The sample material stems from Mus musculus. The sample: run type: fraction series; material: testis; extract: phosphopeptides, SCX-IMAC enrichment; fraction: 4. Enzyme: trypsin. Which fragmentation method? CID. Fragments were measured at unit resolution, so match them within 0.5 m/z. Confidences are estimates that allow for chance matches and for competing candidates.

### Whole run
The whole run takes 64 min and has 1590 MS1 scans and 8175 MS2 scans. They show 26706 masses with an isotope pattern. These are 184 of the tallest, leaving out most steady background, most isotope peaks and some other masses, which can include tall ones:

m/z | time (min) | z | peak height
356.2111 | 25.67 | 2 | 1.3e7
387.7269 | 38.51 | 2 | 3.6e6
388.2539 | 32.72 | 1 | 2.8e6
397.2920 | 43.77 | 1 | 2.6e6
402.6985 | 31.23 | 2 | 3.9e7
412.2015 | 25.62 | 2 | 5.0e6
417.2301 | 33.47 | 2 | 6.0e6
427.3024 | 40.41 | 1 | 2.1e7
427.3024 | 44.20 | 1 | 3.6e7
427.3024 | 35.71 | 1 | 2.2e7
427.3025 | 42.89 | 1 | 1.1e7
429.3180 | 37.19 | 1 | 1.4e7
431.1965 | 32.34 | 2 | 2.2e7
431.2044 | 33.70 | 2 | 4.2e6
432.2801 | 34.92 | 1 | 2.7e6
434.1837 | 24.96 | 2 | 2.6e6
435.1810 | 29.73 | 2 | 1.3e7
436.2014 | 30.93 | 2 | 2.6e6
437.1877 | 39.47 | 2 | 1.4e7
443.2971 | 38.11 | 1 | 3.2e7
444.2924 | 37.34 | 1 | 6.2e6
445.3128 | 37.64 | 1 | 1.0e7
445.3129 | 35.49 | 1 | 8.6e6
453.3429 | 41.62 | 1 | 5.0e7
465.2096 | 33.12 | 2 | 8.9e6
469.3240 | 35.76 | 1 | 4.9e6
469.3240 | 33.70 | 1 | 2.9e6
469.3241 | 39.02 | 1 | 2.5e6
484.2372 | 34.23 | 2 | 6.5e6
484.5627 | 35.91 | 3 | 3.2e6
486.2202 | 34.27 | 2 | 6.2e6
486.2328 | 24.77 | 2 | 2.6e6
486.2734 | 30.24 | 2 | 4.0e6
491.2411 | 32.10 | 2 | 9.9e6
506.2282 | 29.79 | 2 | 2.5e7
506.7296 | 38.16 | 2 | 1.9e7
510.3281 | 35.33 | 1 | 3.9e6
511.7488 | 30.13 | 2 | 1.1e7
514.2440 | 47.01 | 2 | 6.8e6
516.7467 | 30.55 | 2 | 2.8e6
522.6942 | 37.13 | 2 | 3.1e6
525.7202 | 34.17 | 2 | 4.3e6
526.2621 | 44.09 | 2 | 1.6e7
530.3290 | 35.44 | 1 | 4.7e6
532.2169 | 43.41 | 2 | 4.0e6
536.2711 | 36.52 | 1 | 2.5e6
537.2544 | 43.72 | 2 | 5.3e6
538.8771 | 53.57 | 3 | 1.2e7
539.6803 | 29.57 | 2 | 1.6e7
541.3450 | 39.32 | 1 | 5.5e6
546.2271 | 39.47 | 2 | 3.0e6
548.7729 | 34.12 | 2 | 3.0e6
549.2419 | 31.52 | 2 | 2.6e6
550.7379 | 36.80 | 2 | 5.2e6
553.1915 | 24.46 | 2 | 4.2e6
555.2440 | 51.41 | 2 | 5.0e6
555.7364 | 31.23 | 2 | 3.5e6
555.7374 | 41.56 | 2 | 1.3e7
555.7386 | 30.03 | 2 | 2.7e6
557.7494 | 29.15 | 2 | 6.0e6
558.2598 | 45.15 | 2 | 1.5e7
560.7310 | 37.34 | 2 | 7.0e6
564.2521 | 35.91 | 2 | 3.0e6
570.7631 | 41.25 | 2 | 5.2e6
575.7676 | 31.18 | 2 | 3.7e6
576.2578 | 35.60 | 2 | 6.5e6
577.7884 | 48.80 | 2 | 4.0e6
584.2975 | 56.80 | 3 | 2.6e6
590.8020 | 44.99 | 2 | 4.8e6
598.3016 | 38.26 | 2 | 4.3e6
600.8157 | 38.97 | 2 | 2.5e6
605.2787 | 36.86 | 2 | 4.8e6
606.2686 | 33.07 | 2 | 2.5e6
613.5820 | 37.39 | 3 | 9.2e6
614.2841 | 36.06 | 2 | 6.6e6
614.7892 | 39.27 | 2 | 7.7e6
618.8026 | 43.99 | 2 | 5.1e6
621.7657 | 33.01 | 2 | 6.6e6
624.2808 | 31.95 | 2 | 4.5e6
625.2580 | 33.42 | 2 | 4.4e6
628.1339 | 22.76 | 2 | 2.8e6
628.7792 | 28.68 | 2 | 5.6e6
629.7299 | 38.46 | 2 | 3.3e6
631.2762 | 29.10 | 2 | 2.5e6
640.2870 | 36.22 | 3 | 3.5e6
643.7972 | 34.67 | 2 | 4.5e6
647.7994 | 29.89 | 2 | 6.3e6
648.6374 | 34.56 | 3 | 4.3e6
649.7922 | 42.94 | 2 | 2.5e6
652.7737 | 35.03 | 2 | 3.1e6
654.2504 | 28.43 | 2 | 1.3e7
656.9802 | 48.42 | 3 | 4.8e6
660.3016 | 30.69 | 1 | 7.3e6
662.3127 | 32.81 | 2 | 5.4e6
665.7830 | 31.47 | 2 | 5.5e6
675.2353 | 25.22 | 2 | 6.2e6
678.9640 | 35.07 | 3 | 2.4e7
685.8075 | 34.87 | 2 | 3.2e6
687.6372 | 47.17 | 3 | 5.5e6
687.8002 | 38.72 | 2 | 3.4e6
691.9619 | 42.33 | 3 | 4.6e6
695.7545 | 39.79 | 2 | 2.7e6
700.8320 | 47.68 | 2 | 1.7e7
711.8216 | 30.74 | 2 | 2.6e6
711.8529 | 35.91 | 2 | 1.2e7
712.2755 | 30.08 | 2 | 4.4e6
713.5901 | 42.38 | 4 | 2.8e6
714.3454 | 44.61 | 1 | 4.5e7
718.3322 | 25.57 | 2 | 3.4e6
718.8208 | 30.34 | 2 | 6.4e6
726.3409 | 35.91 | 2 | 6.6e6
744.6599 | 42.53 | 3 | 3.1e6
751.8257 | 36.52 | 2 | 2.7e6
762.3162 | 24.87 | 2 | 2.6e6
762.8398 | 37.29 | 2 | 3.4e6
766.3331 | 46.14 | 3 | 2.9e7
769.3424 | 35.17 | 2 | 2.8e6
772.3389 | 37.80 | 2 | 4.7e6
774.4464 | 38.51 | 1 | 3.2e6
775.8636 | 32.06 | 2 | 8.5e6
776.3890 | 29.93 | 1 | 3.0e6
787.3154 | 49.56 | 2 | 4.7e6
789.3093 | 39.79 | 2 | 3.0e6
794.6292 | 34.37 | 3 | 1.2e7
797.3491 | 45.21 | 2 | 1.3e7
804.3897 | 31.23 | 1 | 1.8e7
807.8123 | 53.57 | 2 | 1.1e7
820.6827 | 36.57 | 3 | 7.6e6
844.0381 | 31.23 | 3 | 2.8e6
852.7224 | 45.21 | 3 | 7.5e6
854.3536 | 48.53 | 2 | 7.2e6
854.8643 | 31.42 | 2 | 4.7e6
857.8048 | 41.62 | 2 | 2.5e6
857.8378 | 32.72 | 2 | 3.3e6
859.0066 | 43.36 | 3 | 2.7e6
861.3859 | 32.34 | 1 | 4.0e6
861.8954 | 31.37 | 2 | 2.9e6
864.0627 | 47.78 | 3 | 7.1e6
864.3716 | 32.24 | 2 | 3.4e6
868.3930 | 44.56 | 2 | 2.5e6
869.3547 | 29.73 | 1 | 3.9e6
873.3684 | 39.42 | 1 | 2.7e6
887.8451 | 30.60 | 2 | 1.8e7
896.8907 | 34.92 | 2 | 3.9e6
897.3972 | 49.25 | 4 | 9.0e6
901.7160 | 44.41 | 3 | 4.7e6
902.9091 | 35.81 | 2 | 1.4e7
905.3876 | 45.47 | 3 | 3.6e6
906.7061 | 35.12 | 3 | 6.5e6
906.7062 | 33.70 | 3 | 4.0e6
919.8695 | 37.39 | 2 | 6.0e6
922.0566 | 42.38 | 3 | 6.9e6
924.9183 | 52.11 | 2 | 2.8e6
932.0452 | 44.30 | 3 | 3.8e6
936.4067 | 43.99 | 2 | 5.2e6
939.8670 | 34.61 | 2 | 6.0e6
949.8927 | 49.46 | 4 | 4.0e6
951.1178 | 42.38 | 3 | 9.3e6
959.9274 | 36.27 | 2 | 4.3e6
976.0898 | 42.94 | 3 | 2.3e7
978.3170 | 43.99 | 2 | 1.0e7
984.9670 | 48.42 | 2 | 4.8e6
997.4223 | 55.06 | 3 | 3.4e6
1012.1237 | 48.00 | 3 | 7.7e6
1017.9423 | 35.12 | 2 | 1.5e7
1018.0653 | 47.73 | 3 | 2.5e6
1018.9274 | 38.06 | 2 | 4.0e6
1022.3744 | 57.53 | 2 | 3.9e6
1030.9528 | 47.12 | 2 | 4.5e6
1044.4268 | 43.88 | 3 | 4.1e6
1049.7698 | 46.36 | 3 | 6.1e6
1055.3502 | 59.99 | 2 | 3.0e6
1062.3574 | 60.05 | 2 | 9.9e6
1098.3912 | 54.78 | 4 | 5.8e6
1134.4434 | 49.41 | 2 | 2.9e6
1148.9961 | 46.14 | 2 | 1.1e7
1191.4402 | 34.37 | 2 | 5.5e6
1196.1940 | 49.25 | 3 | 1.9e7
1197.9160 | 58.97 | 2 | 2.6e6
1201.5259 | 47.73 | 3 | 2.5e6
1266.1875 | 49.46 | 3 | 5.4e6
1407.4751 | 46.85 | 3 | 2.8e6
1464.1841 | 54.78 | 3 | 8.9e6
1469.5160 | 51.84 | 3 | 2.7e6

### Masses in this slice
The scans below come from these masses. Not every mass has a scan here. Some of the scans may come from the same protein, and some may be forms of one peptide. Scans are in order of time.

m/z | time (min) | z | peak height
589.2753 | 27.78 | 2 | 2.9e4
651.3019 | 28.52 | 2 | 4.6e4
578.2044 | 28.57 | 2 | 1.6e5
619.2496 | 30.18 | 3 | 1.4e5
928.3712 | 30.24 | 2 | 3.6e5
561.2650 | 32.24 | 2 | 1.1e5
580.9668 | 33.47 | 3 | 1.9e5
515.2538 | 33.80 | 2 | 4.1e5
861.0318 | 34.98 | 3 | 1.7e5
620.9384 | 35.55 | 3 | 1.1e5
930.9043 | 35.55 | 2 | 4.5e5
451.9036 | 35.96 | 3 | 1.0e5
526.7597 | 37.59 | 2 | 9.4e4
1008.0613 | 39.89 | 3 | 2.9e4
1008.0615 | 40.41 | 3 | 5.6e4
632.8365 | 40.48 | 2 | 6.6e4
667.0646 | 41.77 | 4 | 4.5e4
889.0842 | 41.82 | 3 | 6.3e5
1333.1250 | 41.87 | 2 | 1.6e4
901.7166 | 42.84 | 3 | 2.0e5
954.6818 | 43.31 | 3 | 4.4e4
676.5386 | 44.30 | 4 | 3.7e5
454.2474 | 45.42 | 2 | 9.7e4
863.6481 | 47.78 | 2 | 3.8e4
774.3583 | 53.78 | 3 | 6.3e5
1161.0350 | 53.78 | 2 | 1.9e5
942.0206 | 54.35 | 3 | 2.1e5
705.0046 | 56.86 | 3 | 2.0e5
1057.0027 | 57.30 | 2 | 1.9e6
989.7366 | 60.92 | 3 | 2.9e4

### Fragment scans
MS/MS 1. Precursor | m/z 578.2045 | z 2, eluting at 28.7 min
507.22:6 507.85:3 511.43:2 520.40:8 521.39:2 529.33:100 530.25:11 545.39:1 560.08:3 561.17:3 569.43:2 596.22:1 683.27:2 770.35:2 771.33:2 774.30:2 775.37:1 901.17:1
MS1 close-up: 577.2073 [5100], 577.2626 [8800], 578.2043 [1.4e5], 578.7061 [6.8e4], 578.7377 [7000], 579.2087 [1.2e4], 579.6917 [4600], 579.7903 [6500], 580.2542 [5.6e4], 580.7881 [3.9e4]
Likeliest peptide: S[Phospho]SMSSYEER
Probability correct: 0.55
Also possible: SS[Phospho]MSSYEER, 0.45
Localization is not certain.
Protein: Fasciculation and elongation protein zeta-2 (Fez2, Q6TYB5)
Interpreted peaks for the first candidate:
560.08: b5
529.33: precursor-H3PO4++

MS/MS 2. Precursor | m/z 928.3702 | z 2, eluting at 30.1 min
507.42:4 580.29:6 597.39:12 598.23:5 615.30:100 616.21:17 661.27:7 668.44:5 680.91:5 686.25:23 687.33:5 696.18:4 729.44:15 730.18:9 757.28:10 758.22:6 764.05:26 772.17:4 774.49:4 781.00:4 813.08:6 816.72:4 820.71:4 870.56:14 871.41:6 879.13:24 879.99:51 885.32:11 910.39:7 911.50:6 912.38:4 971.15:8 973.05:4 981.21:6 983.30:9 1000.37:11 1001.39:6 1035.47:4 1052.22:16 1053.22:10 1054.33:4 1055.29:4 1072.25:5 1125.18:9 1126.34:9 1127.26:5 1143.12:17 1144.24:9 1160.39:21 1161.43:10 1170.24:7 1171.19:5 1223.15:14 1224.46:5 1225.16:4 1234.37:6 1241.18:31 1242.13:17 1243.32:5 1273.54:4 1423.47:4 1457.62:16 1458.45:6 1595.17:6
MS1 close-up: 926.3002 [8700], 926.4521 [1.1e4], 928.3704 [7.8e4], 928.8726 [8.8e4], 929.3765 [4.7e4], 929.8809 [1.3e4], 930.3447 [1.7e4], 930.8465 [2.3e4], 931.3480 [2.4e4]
Likeliest peptide: AC[Carbamidomethyl]S[Phospho]PSLC[Carbamidomethyl]DQAAPQENK
Probability correct: 0.99
Protein: A kinase anchor protein 11 (Akap11, E9Q777)
Interpreted peaks:
615.30: y5
686.25: y6
757.28: y7
885.32: y8
1000.37: y9
1160.39: y10
1273.54: y11
680.91: y12++
1457.62: y13
729.44: y13++
696.18: b6
971.15: b8
1170.24: b10
1241.18: b11
983.30: y9-NH3
764.05: y14-H3PO4++
758.22: b7-H3PO4
1072.25: b10-H3PO4
1224.46: b11-NH3
616.21: y5 isotope
687.33: y6 isotope
1161.43: y10 isotope
1171.19: b10 isotope
1242.13: b11 isotope
1458.45: y13 isotope

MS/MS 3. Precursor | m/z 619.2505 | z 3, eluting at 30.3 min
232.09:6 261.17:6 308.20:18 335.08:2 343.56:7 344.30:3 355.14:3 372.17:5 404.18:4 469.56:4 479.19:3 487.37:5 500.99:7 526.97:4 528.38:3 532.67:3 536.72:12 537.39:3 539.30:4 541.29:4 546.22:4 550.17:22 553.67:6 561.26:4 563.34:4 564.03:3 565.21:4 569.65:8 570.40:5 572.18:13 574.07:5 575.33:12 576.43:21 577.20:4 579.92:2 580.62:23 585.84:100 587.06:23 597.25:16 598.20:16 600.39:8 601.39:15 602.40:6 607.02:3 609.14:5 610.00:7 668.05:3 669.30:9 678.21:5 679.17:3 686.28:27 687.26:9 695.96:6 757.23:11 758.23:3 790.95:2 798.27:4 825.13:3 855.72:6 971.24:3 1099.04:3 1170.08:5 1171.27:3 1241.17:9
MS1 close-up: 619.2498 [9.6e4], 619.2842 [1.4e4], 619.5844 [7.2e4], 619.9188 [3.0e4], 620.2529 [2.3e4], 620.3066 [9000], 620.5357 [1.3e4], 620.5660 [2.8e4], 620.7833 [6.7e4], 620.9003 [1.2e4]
The same neutral mass as scan 2, in a different charge state and at about the same time. The peaks in common include that scan's b6, b8, b10, b11, y6 and y7.
Likeliest peptide: AC[Carbamidomethyl]S[Phospho]PSLC[Carbamidomethyl]DQAAPQENK
Probability correct: 0.98
Protein: A kinase anchor protein 11 (Akap11, E9Q777)
Interpreted peaks:
261.17: y2
308.20: y5++
686.28: y6
757.23: y7
580.62: y10++
232.09: b2
695.96: b6
971.24: b8
550.17: b9++
1170.08: b10
585.84: b10++
1241.17: b11
798.27: b14++
597.25: y5-H2O
536.72: b10-H3PO4++
576.43: b10-H2O++
572.18: b11-H3PO4++ or y10-NH3++
598.20: b6-H3PO4 or y5-NH3
669.30: y6-NH3 or b12++
687.26: y6 isotope
1171.27: b10 isotope

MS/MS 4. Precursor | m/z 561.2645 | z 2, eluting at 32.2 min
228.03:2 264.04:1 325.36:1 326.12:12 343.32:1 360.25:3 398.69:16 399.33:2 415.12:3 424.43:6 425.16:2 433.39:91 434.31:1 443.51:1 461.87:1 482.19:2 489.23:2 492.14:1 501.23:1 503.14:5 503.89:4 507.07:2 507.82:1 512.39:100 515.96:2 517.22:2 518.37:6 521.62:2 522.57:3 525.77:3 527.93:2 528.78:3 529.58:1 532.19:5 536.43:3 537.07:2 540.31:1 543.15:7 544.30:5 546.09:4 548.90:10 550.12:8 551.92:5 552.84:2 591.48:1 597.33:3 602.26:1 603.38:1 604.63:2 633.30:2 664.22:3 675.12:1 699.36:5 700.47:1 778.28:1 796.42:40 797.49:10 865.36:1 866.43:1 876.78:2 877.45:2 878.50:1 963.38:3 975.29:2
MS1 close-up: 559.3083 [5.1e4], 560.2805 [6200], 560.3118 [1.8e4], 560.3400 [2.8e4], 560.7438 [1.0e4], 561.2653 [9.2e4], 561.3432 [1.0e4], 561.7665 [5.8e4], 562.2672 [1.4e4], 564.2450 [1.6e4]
Likeliest peptide: TGS[Phospho]PPLENVK
Probability correct: 0.99
Protein: (E2-independent) E3 ubiquitin-conjugating enzyme FATS (D7Ertd443e, D2J0Y4)
Interpreted peaks:
360.25: y3
489.23: y4
699.36: y6
796.42: y7
398.69: y7++
963.38: y8
326.12: b3
433.39: y8-H3PO4++
228.03: b3-H3PO4
503.14: b5-NH3
664.22: b7-H3PO4
877.45: b9-H3PO4
512.39: precursor-H3PO4++
700.47: y6 isotope
797.49: y7 isotope
878.50: b9-H3PO4 isotope

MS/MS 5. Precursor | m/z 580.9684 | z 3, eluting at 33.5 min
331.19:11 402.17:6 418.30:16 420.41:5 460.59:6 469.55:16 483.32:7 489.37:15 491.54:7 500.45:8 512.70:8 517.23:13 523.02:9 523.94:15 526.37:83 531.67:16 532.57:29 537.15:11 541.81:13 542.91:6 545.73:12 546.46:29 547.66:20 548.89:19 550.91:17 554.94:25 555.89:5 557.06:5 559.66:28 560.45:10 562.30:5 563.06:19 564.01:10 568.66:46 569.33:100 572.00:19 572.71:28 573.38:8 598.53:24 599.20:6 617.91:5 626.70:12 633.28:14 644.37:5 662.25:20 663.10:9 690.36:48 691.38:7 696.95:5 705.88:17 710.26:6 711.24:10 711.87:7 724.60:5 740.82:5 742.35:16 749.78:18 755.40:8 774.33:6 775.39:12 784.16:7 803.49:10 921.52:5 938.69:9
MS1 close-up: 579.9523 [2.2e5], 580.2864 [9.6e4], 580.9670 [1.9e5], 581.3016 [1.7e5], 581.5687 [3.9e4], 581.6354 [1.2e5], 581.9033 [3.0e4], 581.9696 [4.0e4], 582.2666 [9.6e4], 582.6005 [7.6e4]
Likeliest peptide: EEREPTPVLGSGASVGR
Probability correct: 0.99
Protein: Lamina-associated polypeptide 2, isoforms alpha/zeta (Tmpo, Q61033)
Interpreted peaks:
331.19: y3
418.30: y4
489.37: y5
633.28: y7
690.36: y8
803.49: y9
402.17: y9++
500.45: y11++
550.91: y12++
742.35: b6
420.41: b7++
526.37: b9++
554.94: b10++
598.53: b11++
705.88: b14++
755.40: b15++
784.16: b16++
691.38: y8 isotope

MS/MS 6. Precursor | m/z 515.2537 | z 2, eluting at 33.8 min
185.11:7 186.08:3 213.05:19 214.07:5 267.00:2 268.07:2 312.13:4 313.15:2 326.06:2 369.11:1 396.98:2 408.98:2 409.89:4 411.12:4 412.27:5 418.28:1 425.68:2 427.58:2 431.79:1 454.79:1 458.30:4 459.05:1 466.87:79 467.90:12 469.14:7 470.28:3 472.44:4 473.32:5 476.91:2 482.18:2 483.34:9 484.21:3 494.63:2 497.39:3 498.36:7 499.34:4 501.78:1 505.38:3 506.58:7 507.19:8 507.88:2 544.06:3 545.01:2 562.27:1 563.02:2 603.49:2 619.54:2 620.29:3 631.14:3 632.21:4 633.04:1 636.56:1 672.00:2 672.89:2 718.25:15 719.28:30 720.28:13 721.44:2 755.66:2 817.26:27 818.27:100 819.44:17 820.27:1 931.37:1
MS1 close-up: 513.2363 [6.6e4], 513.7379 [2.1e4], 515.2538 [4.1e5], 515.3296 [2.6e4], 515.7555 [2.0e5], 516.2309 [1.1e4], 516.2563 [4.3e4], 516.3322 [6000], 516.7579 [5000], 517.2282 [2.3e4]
Likeliest peptide: VLVSYGS[Phospho]PK
Probability correct: 0.99
Protein: A kinase anchor protein 11 (Akap11, E9Q777)
Interpreted peaks:
411.12: y3
631.14: y5
718.25: y6
817.26: y7
213.05: b2
312.13: b3
562.27: b5
313.15: y3-H3PO4
620.29: y6-H3PO4
719.28: y7-H3PO4
185.11: a2
720.28: y7-H3PO4 isotope

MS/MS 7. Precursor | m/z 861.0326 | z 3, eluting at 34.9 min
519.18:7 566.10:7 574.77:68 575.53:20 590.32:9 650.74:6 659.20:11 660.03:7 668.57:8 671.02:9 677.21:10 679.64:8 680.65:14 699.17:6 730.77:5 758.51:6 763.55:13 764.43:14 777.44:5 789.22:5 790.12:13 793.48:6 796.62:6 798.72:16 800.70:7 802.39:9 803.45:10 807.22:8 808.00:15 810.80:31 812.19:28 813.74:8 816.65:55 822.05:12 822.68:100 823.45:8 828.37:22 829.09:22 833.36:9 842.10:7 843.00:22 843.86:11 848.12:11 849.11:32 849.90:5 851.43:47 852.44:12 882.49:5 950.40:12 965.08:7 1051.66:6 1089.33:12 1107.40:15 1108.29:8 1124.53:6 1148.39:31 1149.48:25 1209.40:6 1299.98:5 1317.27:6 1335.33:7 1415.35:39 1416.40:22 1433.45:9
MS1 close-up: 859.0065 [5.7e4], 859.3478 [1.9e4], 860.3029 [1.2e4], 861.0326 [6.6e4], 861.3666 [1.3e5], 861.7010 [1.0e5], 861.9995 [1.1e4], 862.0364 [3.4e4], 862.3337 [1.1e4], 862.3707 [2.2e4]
Likeliest peptide: EQGT[Phospho]ESRSST[Phospho]PLPTVSSSAENTR
Probability correct: 0.25
Also possible: EQGT[Phospho]ESRSS[Phospho]TPLPTVSSSAENTR, 0.15; EQGTES[Phospho]RSST[Phospho]PLPTVSSSAENTR, 0.10; EQGT[Phospho]ESRS[Phospho]STPLPTVSSSAENTR, 0.05
Localization is not certain.
Protein: Lamina-associated polypeptide 2, isoforms alpha/zeta (Tmpo, Q61033), if the peptide is right
Interpreted peaks for the first candidate:
519.18: y4
590.32: y5
677.21: y6
764.43: y7
851.43: y8
950.40: y9
1051.66: y10
1148.39: y11
574.77: y11++
813.74: y15++
1433.45: b12
816.65: b14++
833.36: y8-H2O
671.02: y13-H2O++
668.57: b12-H3PO4++
828.37: precursor-H3PO4+++
852.44: y8 isotope
1149.48: y11 isotope

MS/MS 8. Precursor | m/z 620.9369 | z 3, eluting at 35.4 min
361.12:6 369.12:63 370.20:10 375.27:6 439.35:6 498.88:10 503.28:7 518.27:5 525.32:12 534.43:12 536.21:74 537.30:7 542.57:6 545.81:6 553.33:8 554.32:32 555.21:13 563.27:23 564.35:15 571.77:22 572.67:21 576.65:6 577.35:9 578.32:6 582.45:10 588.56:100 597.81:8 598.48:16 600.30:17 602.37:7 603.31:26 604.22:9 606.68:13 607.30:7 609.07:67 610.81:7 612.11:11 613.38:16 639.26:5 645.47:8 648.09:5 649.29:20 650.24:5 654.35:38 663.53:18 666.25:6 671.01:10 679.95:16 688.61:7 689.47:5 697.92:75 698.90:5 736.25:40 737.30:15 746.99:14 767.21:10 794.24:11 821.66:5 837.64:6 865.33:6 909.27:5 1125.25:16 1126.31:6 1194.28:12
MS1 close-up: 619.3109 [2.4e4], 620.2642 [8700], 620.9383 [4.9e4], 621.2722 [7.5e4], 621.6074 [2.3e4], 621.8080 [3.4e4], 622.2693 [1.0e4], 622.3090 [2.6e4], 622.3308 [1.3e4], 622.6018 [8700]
Likeliest peptide: LSQSSYQDSESLS[Phospho]PPR
Probability correct: 0.99
Protein: Lamina-associated polypeptide 2, isoforms alpha/zeta (Tmpo, Q61033)
Interpreted peaks:
369.12: y3
536.21: y4
649.29: y5
736.25: y6
865.33: y7
534.43: y9++
598.48: y10++
679.95: y11++
503.28: b5
666.25: b6
794.24: b7
909.27: b8
498.88: b9++
1125.25: b10
563.27: b10++
606.68: b11++
663.53: b12++
746.99: b13++
518.27: y4-H2O
525.32: y9-H2O++
554.32: b10-H2O++
597.81: b11-H2O++
654.35: b12-H2O++
697.92: b13-H3PO4++
767.21: y7-H3PO4 or y13++
588.56: precursor-H3PO4+++
370.20: y3 isotope
537.30: y4 isotope
650.24: y5 isotope
737.30: y6 isotope
1126.31: b10 isotope

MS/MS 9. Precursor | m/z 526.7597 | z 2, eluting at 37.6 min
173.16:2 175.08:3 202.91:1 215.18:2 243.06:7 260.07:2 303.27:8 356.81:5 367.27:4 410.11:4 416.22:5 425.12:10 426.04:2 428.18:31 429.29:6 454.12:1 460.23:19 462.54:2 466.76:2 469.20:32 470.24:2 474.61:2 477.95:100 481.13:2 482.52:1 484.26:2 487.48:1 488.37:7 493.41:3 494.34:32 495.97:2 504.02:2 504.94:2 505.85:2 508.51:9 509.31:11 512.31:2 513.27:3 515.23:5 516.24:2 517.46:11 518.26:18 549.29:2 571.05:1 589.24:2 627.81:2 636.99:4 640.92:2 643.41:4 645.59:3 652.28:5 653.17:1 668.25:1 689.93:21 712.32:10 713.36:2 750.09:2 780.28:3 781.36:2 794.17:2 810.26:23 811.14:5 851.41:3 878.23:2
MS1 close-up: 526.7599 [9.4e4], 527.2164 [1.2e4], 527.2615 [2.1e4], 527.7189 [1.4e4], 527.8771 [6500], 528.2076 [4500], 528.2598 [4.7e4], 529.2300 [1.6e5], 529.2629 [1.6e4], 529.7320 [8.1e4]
Likeliest peptide: LES[Phospho]LNIQR
Probability correct: 0.95
Protein: Eukaryotic translation initiation factor 3 subunit A (Eif3a, P23116)
Interpreted peaks:
175.08: y1
303.27: y2
416.22: y3
643.41: y5
810.26: y6
243.06: b2
410.11: b3
513.27: y4-NH3
712.32: y6-H3PO4
356.81: y6-H3PO4++
425.12: b4-H3PO4
652.28: b6-H3PO4
780.28: b7-H3PO4
215.18: a2
477.95: precursor-H3PO4++
517.46: precursor-H2O++
426.04: b4-H3PO4 isotope
653.17: b6-H3PO4 isotope
713.36: y6-H3PO4 isotope
811.14: y6 isotope

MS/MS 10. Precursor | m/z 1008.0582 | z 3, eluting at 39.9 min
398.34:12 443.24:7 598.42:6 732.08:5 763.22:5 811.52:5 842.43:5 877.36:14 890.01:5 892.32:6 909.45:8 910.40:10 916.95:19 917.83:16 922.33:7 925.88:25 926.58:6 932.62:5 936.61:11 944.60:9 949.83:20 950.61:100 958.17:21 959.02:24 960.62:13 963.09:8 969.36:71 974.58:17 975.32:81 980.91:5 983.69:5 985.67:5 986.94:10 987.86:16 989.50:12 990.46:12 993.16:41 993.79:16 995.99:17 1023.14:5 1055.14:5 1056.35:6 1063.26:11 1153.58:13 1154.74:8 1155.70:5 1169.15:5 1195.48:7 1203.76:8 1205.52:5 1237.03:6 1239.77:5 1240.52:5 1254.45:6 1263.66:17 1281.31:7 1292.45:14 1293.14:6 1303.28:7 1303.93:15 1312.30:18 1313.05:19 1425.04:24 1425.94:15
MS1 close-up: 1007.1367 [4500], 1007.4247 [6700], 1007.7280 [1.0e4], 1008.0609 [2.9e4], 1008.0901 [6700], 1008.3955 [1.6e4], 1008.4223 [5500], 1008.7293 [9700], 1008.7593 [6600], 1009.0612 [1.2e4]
Likeliest peptide: ASS[Phospho]C[Carbamidomethyl]ETYEYPARGSGESASWS[Phospho]AEPPGK with an M+1 precursor
Probability correct: 0.15
Also possible: AS[Phospho]SC[Carbamidomethyl]ETYEYPARGSGESASWS[Phospho]AEPPGK with an M+1 precursor, 0.15; ASS[Phospho]C[Carbamidomethyl]ETYEYPARGSGES[Phospho]ASWSAEPPGK with an M+1 precursor, 0.10; AS[Phospho]SC[Carbamidomethyl]ETYEYPARGSGES[Phospho]ASWSAEPPGK with an M+1 precursor, 0.10
Localization is not certain.
Protein: GRB2-associated-binding protein 2 (Gab2, Q9Z1S8), if the peptide is right
Interpreted peaks for the first candidate:
398.34: y4
598.42: y6
877.36: y17++
925.88: y18++
1153.58: y21++
916.95: y18-H2O++
1023.14: y20-H3PO4++
910.40: b8-H3PO4
986.94: b19-H3PO4++
1263.66: b23-H3PO4++
1240.52: a10
1303.93: b23-NH3++ or b23-H2O++
1312.30: b24-H3PO4++ or b23++
975.32: precursor-H3PO4+++

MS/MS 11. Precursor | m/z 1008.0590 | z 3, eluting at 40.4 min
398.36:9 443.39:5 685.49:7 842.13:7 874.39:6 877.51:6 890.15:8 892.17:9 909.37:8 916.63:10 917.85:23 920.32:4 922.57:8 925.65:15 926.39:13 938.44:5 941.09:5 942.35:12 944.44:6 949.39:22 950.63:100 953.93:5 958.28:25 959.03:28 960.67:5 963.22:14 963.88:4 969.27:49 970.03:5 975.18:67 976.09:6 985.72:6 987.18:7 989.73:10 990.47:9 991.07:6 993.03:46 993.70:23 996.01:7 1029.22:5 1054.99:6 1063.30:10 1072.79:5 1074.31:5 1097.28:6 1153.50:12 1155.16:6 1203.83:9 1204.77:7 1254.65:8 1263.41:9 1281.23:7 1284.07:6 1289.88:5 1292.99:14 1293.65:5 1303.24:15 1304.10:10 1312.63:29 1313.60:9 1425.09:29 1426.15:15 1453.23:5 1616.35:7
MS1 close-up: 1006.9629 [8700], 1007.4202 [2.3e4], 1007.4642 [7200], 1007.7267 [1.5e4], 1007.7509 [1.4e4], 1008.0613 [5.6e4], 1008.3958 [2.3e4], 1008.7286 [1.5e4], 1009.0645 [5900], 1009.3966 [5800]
Likeliest peptide: ASS[Phospho]C[Carbamidomethyl]ETYEYPARGSGES[Phospho]ASWSAEPPGK with an M+1 precursor
Probability correct: 0.15
Also possible: AS[Phospho]SC[Carbamidomethyl]ETYEYPARGSGES[Phospho]ASWSAEPPGK with an M+1 precursor, 0.15; ASS[Phospho]C[Carbamidomethyl]ETYEYPARGS[Phospho]GESASWSAEPPGK with an M+1 precursor, 0.15; AS[Phospho]SC[Carbamidomethyl]ETYEYPARGS[Phospho]GESASWSAEPPGK with an M+1 precursor, 0.10
Localization is not certain.
Protein: GRB2-associated-binding protein 2 (Gab2, Q9Z1S8), if the peptide is right
Interpreted peaks for the first candidate:
398.36: y4
685.49: y7
958.28: y9
842.13: y16++
926.39: y18++
1153.50: y21++
1312.63: b23++
1155.16: y22-H3PO4++
1263.41: b23-H3PO4++
1063.30: y20-H2O++ or y20-NH3++
975.18: precursor-H3PO4+++

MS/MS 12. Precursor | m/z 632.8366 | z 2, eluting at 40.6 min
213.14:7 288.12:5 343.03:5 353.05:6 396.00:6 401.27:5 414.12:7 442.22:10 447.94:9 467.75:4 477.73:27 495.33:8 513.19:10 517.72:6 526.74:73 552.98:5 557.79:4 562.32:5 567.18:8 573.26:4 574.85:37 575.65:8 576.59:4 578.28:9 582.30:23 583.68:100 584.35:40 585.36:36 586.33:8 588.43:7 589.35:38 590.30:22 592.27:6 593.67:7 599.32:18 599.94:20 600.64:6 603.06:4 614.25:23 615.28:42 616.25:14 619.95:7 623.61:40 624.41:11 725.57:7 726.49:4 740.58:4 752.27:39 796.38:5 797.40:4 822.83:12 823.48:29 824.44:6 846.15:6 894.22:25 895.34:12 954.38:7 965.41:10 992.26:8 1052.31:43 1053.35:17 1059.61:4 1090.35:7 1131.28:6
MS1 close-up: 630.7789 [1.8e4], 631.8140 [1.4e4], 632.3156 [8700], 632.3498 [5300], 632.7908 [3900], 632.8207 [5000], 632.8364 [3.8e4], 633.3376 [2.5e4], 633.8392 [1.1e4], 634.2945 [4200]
Likeliest peptide: LVSAAAS[Phospho]PSLIR
Probability correct: 0.98
Protein: Lamina-associated polypeptide 2, isoforms alpha/zeta (Tmpo, Q61033)
Interpreted peaks:
288.12: y2
401.27: y3
752.27: y6
823.48: y7
894.22: y8
447.94: y8++
965.41: y9
1052.31: y10
526.74: y10++
213.14: b2
442.22: b5
513.19: b6
1090.35: b11
796.38: y8-H3PO4
954.38: y10-H3PO4
477.73: y10-H3PO4++
353.05: b4-H2O
495.33: b6-H2O
582.30: b7-H3PO4
846.15: b9-H2O
343.03: a4
414.12: a5
583.68: precursor-H3PO4++
623.61: precursor-H2O++
824.44: y7 isotope
895.34: y8 isotope
1053.35: y10 isotope

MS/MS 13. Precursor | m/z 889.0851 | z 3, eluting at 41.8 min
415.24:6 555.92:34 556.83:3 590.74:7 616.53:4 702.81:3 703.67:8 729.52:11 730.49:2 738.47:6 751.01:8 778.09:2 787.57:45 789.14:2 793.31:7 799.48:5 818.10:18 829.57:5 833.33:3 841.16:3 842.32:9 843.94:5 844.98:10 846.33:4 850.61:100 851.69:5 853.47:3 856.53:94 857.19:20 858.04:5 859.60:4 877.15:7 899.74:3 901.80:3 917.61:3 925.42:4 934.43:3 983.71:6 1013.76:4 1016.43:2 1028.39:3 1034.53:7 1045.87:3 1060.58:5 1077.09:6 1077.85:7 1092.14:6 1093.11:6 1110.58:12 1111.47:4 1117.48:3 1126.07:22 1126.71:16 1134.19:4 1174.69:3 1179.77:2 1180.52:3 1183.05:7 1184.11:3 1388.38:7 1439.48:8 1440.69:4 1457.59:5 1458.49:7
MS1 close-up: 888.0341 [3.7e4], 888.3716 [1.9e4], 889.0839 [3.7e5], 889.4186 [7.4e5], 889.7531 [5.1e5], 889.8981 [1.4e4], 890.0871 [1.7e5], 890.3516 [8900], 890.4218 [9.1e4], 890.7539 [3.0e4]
Likeliest peptide: ATQNPSTS[Phospho]PQPAKS[Phospho]PPSVNSVAALR
Probability correct: 0.90
Also possible: ATQNPS[Phospho]TSPQPAKS[Phospho]PPSVNSVAALR, 0.05
Localization is not certain.
Protein: Centriole and centriolar satellite protein OFD1 (Ofd1, Q80Z25)
Interpreted peaks for the first candidate:
616.53: y6
829.57: y8
1013.76: y10
1110.58: y11
555.92: y11++
703.67: y13++
787.57: y15++
983.71: y18++
1126.07: y21++
751.01: y21+++
1183.05: y22++
415.24: b4
1179.77: y12-H3PO4
738.47: y15-H3PO4++
842.32: y16-H2O++
934.43: y18-H3PO4++
1077.09: y21-H3PO4++
1134.19: y22-H3PO4++
1457.59: b14-H3PO4
729.52: b14-H3PO4++
778.09: b15-H3PO4++
818.10: b15-H2O++
856.53: precursor-H3PO4+++
1111.47: y11 isotope

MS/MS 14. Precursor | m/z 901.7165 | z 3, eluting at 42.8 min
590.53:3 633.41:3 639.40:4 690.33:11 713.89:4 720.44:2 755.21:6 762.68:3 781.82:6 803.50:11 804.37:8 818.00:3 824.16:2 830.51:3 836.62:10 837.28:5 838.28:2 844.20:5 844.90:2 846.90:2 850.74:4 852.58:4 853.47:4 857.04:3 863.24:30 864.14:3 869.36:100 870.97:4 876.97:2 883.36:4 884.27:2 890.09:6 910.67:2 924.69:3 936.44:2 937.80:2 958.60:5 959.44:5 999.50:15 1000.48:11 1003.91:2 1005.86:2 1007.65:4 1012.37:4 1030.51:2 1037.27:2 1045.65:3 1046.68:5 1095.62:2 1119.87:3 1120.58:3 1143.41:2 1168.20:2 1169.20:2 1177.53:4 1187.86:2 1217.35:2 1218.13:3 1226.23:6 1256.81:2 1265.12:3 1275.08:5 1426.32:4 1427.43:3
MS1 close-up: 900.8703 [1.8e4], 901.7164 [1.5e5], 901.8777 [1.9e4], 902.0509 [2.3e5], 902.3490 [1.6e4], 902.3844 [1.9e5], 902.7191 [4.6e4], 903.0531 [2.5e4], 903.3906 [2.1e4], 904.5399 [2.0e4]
Compared with scan 5, this peptide measures about 962.24 Da heavier. The peaks in common include scan 5's y7, y8 and y9. Shifted by that mass, divided by the ion's charge: that scan's b9++ to 1007.65 (b17++ here), b16++ to 1265.12 (b24++ here).
Likeliest peptide: GPPDFS[Phospho]SDEEREPT[Phospho]PVLGSGASVGR
Probability correct: 0.60
Also possible: GPPDFSS[Phospho]DEEREPT[Phospho]PVLGSGASVGR, 0.35
Localization is not certain.
Protein: Lamina-associated polypeptide 2, isoforms alpha/zeta (Tmpo, Q61033)
Interpreted peaks for the first candidate:
633.41: y7
690.33: y8
803.50: y9
999.50: y11
639.40: y13++
1095.62: y20++
883.36: b8
1012.37: b9
1007.65: b17++
1265.12: b24++
1046.68: y20-H3PO4++
1177.53: y22-H3PO4++
852.58: b15-H3PO4++
958.60: b17-H3PO4++
1030.51: b19-H3PO4++
869.36: precursor-H3PO4+++
884.27: b8 isotope
1000.48: y11 isotope

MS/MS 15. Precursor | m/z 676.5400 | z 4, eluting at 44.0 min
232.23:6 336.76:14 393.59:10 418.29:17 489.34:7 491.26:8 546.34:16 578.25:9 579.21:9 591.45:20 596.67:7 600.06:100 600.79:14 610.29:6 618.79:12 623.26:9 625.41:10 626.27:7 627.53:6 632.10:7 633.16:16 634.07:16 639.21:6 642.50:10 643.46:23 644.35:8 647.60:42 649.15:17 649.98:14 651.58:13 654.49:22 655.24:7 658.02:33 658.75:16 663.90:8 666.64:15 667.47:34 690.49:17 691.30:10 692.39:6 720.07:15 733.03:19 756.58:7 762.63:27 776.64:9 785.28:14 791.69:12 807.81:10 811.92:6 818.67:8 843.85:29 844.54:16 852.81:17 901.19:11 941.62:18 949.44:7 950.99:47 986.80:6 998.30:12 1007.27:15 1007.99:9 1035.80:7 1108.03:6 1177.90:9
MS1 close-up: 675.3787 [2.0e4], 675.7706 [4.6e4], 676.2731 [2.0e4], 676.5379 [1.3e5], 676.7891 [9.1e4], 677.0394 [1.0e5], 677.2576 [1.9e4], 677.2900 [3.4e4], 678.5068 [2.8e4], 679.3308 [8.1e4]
Likeliest peptide: GPPDFS[Phospho]SDEEREPT[Phospho]PVLGSGASVGR
Probability correct: 0.50
Also possible: GPPDFSS[Phospho]DEEREPT[Phospho]PVLGSGASVGR, 0.45; GPPDFS[Phospho]S[Phospho]DEEREPTPVLGSGASVGR, 0.05
Localization is not certain.
Protein: Lamina-associated polypeptide 2, isoforms alpha/zeta (Tmpo, Q61033)
Interpreted peaks for the first candidate:
232.23: y2
418.29: y4
489.34: y5
546.34: y6
633.16: y7
690.49: y8
639.21: y13++
762.63: b13++
950.99: b16++
1035.80: b18++
1108.03: b20++
655.24: y14-H3PO4++
733.03: y15-H3PO4++
785.28: b8-H3PO4
600.06: b11-H3PO4++
843.85: b14-H2O++
986.80: b18-H3PO4++
852.81: b14++ or b15-H3PO4++
691.30: y8 isotope

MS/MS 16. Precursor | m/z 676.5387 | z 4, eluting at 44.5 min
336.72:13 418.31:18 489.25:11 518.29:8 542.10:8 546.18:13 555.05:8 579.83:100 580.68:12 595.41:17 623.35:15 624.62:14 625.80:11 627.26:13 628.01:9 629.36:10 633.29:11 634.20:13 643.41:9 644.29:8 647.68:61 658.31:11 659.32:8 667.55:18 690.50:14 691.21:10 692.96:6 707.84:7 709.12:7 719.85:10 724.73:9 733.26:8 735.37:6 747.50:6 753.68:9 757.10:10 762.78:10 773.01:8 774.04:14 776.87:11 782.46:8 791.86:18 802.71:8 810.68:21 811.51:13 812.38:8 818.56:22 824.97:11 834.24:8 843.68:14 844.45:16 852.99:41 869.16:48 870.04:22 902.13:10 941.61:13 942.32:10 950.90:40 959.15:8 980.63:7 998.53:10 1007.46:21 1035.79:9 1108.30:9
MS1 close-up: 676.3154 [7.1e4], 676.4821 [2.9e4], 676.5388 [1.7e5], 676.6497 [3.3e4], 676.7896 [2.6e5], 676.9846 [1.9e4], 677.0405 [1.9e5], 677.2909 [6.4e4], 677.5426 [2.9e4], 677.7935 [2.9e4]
Likeliest peptide: GPPDFS[Phospho]SDEEREPT[Phospho]PVLGSGASVGR
Probability correct: 0.35
Also possible: GPPDFS[Phospho]S[Phospho]DEEREPTPVLGSGASVGR, 0.30; GPPDFSS[Phospho]DEEREPT[Phospho]PVLGSGASVGR, 0.20
Localization is not certain.
Protein: Lamina-associated polypeptide 2, isoforms alpha/zeta (Tmpo, Q61033)
Interpreted peaks for the first candidate:
418.31: y4
489.25: y5
546.18: y6
633.29: y7
690.50: y8
852.99: b14++
950.90: b16++
1007.46: b17++
1108.30: b20++
733.26: y15-H3PO4++

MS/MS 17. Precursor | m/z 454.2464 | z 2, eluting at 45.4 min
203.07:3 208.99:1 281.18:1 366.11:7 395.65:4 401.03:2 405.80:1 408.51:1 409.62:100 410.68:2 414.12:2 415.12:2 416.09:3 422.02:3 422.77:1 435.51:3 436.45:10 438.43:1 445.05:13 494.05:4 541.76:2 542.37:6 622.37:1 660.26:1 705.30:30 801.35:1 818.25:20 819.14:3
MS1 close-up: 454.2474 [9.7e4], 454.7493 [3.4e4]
Likeliest peptide: TALQQYLA
Probability correct: 0.99
Protein: Armadillo repeat-containing protein 8 (Armc8, Q9DBR3)
Interpreted peaks:
203.07: y2
366.11: y3
494.05: y4
414.12: b4
542.37: b5
705.30: b6
818.25: b7
445.05: precursor-H2O++
819.14: b7 isotope

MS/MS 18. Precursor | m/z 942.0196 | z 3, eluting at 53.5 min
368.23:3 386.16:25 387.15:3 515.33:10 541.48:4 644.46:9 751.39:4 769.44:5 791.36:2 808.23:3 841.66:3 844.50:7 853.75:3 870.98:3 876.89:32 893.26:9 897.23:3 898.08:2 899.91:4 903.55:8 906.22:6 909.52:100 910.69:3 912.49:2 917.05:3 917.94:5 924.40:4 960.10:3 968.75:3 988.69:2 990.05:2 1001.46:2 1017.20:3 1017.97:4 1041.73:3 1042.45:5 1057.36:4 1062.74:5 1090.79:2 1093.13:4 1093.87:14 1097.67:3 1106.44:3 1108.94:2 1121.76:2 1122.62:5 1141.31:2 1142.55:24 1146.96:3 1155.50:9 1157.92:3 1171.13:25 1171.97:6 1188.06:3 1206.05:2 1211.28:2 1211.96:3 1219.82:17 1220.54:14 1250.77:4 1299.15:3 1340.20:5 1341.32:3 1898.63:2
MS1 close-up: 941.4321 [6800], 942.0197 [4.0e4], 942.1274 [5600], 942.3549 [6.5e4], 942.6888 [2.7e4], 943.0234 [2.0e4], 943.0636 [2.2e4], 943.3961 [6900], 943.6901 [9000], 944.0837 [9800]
Likeliest peptide: LLWKPSGDFT[Phospho]DS[Phospho]ES[Phospho]DDFEEPGGR
Probability correct: 0.55
Also possible: LLWKPS[Phospho]GDFTDS[Phospho]ES[Phospho]DDFEEPGGR, 0.30; LLWKPS[Phospho]GDFT[Phospho]DSES[Phospho]DDFEEPGGR, 0.05
Localization is not certain.
Protein: Glycerol-3-phosphate acyltransferase 2, mitochondrial (Gpat2, Q14DK4)
Interpreted peaks for the first candidate:
386.16: y4
515.33: y5
644.46: y6
791.36: y7
906.22: y8
1093.87: y18++
1142.55: y19++
541.48: b4
960.10: b15++
1090.79: b17++
1155.50: b18++
368.23: y4-H2O
751.39: y13-H3PO4++
1001.46: y17-H3PO4++
893.26: b14-H2O++
968.75: b16-H3PO4++
1106.44: b18-H3PO4++
1171.13: b19-H3PO4++
1219.82: b20-H3PO4++ or b19++
909.52: precursor-H3PO4+++
387.15: y4 isotope

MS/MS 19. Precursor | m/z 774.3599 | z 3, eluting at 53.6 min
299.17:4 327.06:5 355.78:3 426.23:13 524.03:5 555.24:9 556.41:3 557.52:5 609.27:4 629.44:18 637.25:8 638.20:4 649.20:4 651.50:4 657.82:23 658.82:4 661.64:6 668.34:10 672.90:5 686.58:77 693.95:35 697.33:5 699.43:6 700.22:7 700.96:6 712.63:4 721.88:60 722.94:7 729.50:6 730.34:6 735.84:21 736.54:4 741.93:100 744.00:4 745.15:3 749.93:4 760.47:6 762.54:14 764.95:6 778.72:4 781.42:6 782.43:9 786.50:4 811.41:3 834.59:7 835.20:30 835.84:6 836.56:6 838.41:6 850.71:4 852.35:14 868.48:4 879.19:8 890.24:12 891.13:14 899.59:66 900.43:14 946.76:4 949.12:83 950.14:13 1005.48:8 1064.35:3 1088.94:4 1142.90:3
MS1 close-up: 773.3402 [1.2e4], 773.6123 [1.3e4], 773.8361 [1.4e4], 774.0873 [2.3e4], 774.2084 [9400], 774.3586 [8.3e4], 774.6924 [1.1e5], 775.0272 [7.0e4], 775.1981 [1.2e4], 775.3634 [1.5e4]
Likeliest peptide: SGS[Phospho]IVELLAGGGSS[Phospho]C[Carbamidomethyl]SPVLSRK
Probability correct: 0.30
Also possible: SGS[Phospho]IVELLAGGGS[Phospho]SC[Carbamidomethyl]SPVLSRK, 0.20; SGS[Phospho]IVELLAGGGSSC[Carbamidomethyl]S[Phospho]PVLSRK, 0.15; S[Phospho]GSIVELLAGGGSS[Phospho]C[Carbamidomethyl]SPVLSRK, 0.10
Localization is not certain.
Protein: Huntingtin (Htt, P42859), if the peptide is right
Interpreted peaks for the first candidate:
699.43: y6
786.50: y7
629.44: y11++
657.82: y12++
686.58: y13++
721.88: y14++
835.20: y16++
899.59: y17++
949.12: y18++
1005.48: y19++
637.25: y13-H3PO4++
672.90: y14-H3PO4++
729.50: y15-H3PO4++
693.95: y20-H3PO4+++
426.23: b5-H3PO4
555.24: b6-H3PO4
668.34: b7-H3PO4
781.42: b8-H3PO4
852.35: b9-H3PO4
811.41: b17-H3PO4++
741.93: precursor-H3PO4+++
556.41: b6-H3PO4 isotope

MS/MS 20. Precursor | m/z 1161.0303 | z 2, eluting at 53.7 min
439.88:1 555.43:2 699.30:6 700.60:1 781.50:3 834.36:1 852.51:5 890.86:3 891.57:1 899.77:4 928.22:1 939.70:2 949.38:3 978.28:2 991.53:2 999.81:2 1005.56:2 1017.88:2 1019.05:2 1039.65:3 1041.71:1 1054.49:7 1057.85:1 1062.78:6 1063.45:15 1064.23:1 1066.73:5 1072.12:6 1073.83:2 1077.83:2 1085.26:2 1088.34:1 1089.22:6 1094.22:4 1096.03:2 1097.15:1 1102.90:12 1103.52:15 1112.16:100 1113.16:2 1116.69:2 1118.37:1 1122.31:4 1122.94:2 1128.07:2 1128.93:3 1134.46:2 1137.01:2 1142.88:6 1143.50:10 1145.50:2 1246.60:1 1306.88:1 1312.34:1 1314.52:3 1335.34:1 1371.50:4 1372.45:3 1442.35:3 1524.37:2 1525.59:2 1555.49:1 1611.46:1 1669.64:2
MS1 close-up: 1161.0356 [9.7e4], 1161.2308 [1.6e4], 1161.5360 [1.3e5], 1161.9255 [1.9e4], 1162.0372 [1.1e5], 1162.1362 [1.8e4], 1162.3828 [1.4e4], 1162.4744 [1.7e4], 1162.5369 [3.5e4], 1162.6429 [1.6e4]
Likeliest peptide: SGS[Phospho]IVELLAGGGSSC[Carbamidomethyl]S[Phospho]PVLSRK
Probability correct: 0.40
Also possible: S[Phospho]GSIVELLAGGGSSC[Carbamidomethyl]S[Phospho]PVLSRK, 0.35; SGS[Phospho]IVELLAGGGSS[Phospho]C[Carbamidomethyl]SPVLSRK, 0.05
Localization is not certain.
Protein: Huntingtin (Htt, P42859), if the peptide is right
Interpreted peaks for the first candidate:
699.30: y6
1314.52: y12
1371.50: y13
1442.35: y14
1005.56: y19++
1089.22: y20++
781.50: b8-H3PO4
852.51: b9-H3PO4
1103.52: b12-H2O
1112.16: precursor-H3PO4++
1372.45: y13 isotope

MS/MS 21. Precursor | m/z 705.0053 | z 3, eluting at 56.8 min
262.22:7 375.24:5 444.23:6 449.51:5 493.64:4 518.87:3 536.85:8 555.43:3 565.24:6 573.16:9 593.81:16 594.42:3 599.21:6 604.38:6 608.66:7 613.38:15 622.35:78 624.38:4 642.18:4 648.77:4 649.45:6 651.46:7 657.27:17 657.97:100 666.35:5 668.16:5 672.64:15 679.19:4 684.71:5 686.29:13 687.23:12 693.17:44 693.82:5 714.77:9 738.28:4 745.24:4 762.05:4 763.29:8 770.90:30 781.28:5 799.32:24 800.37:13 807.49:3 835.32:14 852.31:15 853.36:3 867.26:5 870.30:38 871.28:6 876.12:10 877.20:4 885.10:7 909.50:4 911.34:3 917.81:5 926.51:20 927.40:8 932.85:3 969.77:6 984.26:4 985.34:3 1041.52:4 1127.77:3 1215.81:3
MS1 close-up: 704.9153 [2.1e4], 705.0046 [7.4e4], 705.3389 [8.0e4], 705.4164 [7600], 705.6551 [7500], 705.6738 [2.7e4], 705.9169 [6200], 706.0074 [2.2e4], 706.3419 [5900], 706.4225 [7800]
Likeliest peptide: SGSIVELLAGGGSSC[Carbamidomethyl]S[Phospho]PVLSR
Probability correct: 0.95
Protein: Huntingtin (Htt, P42859)
Interpreted peaks:
375.24: y3
738.28: y6
536.85: y9++
593.81: y11++
622.35: y12++
657.97: y13++
714.77: y14++
770.90: y15++
835.32: y16++
573.16: b6
686.29: b7
799.32: b8
1041.52: b12
926.51: b19++
613.38: y12-H2O++
852.31: b9-H2O
599.21: b14-H2O++
679.19: b15-H2O++
870.30: b9 or b18++
672.64: precursor-H3PO4+++
853.36: b9-H2O isotope

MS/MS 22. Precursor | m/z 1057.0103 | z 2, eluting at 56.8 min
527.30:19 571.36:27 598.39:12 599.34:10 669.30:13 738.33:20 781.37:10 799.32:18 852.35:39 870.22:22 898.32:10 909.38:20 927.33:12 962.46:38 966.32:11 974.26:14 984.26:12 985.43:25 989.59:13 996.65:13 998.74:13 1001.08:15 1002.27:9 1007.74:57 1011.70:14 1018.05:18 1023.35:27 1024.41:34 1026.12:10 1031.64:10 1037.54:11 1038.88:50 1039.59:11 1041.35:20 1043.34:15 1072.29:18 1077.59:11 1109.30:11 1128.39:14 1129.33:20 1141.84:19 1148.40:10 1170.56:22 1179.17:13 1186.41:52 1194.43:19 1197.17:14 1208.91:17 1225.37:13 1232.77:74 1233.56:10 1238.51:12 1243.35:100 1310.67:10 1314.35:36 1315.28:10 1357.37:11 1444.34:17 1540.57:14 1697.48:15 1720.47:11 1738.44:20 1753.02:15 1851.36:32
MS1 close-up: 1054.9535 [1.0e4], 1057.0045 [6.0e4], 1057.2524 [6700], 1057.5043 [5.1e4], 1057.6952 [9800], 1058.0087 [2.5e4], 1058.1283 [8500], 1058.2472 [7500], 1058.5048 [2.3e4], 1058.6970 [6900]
Same neutral mass as scan 21, in a different charge state and at about the same time. Recurring here: scan 21's b8, b12 and y6.
Likeliest peptide: SGSIVELLAGGGSSC[Carbamidomethyl]S[Phospho]PVLSR
Probability correct: 0.85
Protein: Huntingtin (Htt, P42859)
Interpreted peaks:
571.36: y5
738.33: y6
898.32: y7
985.43: y8
1072.29: y9
1129.33: y10
1186.41: y11
1243.35: y12
1314.35: y13
1540.57: y15
799.32: b8
870.22: b9
927.33: b10
984.26: b11
1041.35: b12
1128.39: b13
1738.44: b18
974.26: y9-H3PO4
1225.37: y12-H2O
781.37: b8-H2O
852.35: b9-H2O
909.38: b10-H2O
966.32: b11-H2O
1023.35: b12-H2O
1357.37: b15-H2O
1007.74: precursor-H3PO4++
1315.28: y13 isotope

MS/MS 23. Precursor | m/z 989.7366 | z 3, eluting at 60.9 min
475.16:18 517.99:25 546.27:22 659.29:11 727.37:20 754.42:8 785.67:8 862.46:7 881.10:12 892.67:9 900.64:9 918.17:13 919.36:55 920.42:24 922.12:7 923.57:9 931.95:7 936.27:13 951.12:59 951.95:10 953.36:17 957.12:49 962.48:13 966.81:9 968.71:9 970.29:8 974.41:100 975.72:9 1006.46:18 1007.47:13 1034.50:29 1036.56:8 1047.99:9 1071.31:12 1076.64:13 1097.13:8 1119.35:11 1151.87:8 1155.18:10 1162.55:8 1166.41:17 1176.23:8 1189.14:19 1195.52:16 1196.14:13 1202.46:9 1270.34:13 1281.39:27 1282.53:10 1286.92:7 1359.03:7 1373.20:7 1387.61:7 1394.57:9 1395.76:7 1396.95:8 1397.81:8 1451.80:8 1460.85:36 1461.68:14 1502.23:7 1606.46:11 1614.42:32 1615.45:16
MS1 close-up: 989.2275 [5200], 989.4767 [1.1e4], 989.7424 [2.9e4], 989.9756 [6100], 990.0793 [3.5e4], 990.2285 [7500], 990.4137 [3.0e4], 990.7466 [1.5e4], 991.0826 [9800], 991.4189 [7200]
Likeliest peptide: TKS[Phospho]VS[Phospho]SMSEFESLLDC[Carbamidomethyl]SPYLAGGDAR
Probability correct: 0.15
Also possible: TKS[Phospho]VSS[Phospho]MSEFESLLDC[Carbamidomethyl]SPYLAGGDAR, 0.15; TKSVS[Phospho]S[Phospho]MSEFESLLDC[Carbamidomethyl]SPYLAGGDAR, 0.10; TKS[Phospho]VSSMS[Phospho]EFESLLDC[Carbamidomethyl]SPYLAGGDAR, 0.05
Localization is not certain.
Protein: Microtubule cross-linking factor 2 (Mtcl2, E1U8D0), if the peptide is right
Interpreted peaks for the first candidate:
475.16: y5
546.27: y6
659.29: y7
919.36: y9
1006.46: y10
1166.41: y11
1281.39: y12
1394.57: y13
754.42: y14++
862.46: y16++
936.27: y17++
881.10: b7
1097.13: b9
1373.20: b11
1155.18: b19++
1396.95: b25++
951.12: b8-NH3
1162.55: b20-H3PO4++
1202.46: b20-H2O++
957.12: precursor-H3PO4+++
920.42: y9 isotope
951.95: b8-NH3 isotope
1007.47: y10 isotope
1282.53: y12 isotope
1395.76: y13 isotope

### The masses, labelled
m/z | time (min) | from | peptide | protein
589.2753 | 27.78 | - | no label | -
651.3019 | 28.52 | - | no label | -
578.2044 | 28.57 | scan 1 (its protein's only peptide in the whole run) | S[Phospho]SMSSYEER (site uncertain) | Fez2 (rests on one peptide)
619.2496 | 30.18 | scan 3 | AC[Carbamidomethyl]S[Phospho]PSLC[Carbamidomethyl]DQAAPQENK | Akap11
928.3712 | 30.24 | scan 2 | AC[Carbamidomethyl]S[Phospho]PSLC[Carbamidomethyl]DQAAPQENK | Akap11
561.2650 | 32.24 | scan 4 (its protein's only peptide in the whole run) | TGS[Phospho]PPLENVK | D7Ertd443e (rests on one peptide)
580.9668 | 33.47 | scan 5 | EEREPTPVLGSGASVGR | Tmpo
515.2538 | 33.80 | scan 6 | VLVSYGS[Phospho]PK | Akap11
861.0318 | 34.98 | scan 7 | EQGT[Phospho]ESRSST[Phospho]PLPTVSSSAENTR (only a guess) | Tmpo, if the peptide is right
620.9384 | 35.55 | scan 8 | LSQSSYQDSESLS[Phospho]PPR | Tmpo
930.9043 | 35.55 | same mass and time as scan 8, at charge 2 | LSQSSYQDSESLS[Phospho]PPR | Tmpo
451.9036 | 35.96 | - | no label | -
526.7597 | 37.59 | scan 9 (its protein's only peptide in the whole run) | LES[Phospho]LNIQR | Eif3a (rests on one peptide)
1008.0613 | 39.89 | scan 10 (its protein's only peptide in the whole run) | ASS[Phospho]C[Carbamidomethyl]ETYEYPARGSGESASWS[Phospho]AEPPGK with an M+1 precursor (only a guess) | Gab2, if the peptide is right (rests on one peptide)
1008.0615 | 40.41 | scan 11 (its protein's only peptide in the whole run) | ASS[Phospho]C[Carbamidomethyl]ETYEYPARGSGES[Phospho]ASWSAEPPGK with an M+1 precursor (only a guess) | Gab2, if the peptide is right (rests on one peptide)
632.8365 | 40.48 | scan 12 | LVSAAAS[Phospho]PSLIR | Tmpo
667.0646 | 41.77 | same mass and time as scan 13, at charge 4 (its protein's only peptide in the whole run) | ATQNPSTS[Phospho]PQPAKS[Phospho]PPSVNSVAALR (site uncertain) | Ofd1 (rests on one peptide)
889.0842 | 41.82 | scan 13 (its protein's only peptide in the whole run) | ATQNPSTS[Phospho]PQPAKS[Phospho]PPSVNSVAALR (site uncertain) | Ofd1 (rests on one peptide)
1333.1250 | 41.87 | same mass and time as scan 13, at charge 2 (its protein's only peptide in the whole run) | ATQNPSTS[Phospho]PQPAKS[Phospho]PPSVNSVAALR (site uncertain) | Ofd1 (rests on one peptide)
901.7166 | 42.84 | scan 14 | GPPDFS[Phospho]SDEEREPT[Phospho]PVLGSGASVGR (site uncertain) | Tmpo
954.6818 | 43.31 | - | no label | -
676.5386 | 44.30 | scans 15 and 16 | GPPDFS[Phospho]SDEEREPT[Phospho]PVLGSGASVGR (site uncertain) | Tmpo
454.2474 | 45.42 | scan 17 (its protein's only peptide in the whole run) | TALQQYLA | Armc8 (rests on one peptide)
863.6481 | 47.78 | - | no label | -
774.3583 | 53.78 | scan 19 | SGS[Phospho]IVELLAGGGSS[Phospho]C[Carbamidomethyl]SPVLSRK (only a guess) | Htt, if the peptide is right
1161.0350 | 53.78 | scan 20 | SGS[Phospho]IVELLAGGGSSC[Carbamidomethyl]S[Phospho]PVLSRK (only a guess) | Htt, if the peptide is right
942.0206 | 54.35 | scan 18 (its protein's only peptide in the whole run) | LLWKPSGDFT[Phospho]DS[Phospho]ES[Phospho]DDFEEPGGR (site uncertain) | Gpat2 (rests on one peptide)
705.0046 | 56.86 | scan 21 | SGSIVELLAGGGSSC[Carbamidomethyl]S[Phospho]PVLSR | Htt
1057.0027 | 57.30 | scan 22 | SGSIVELLAGGGSSC[Carbamidomethyl]S[Phospho]PVLSR | Htt
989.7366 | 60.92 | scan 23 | TKS[Phospho]VS[Phospho]SMSEFESLLDC[Carbamidomethyl]SPYLAGGDAR (only a guess) | Mtcl2, if the peptide is right

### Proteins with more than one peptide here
- Scans 2, 3 and 6: 2 peptides of A kinase anchor protein 11 (Akap11, E9Q777). These scans cover residues 238-246 and 908-923 of its 1894 residues.
- Scans 5, 8, 12, 14, 15 and 16: 4 peptides of Lamina-associated polypeptide 2, isoforms alpha/zeta (Tmpo, Q61033). These scans cover residues 61-85, 302-313 and 410-425 of its 693 residues. Scan 7 may belong here too.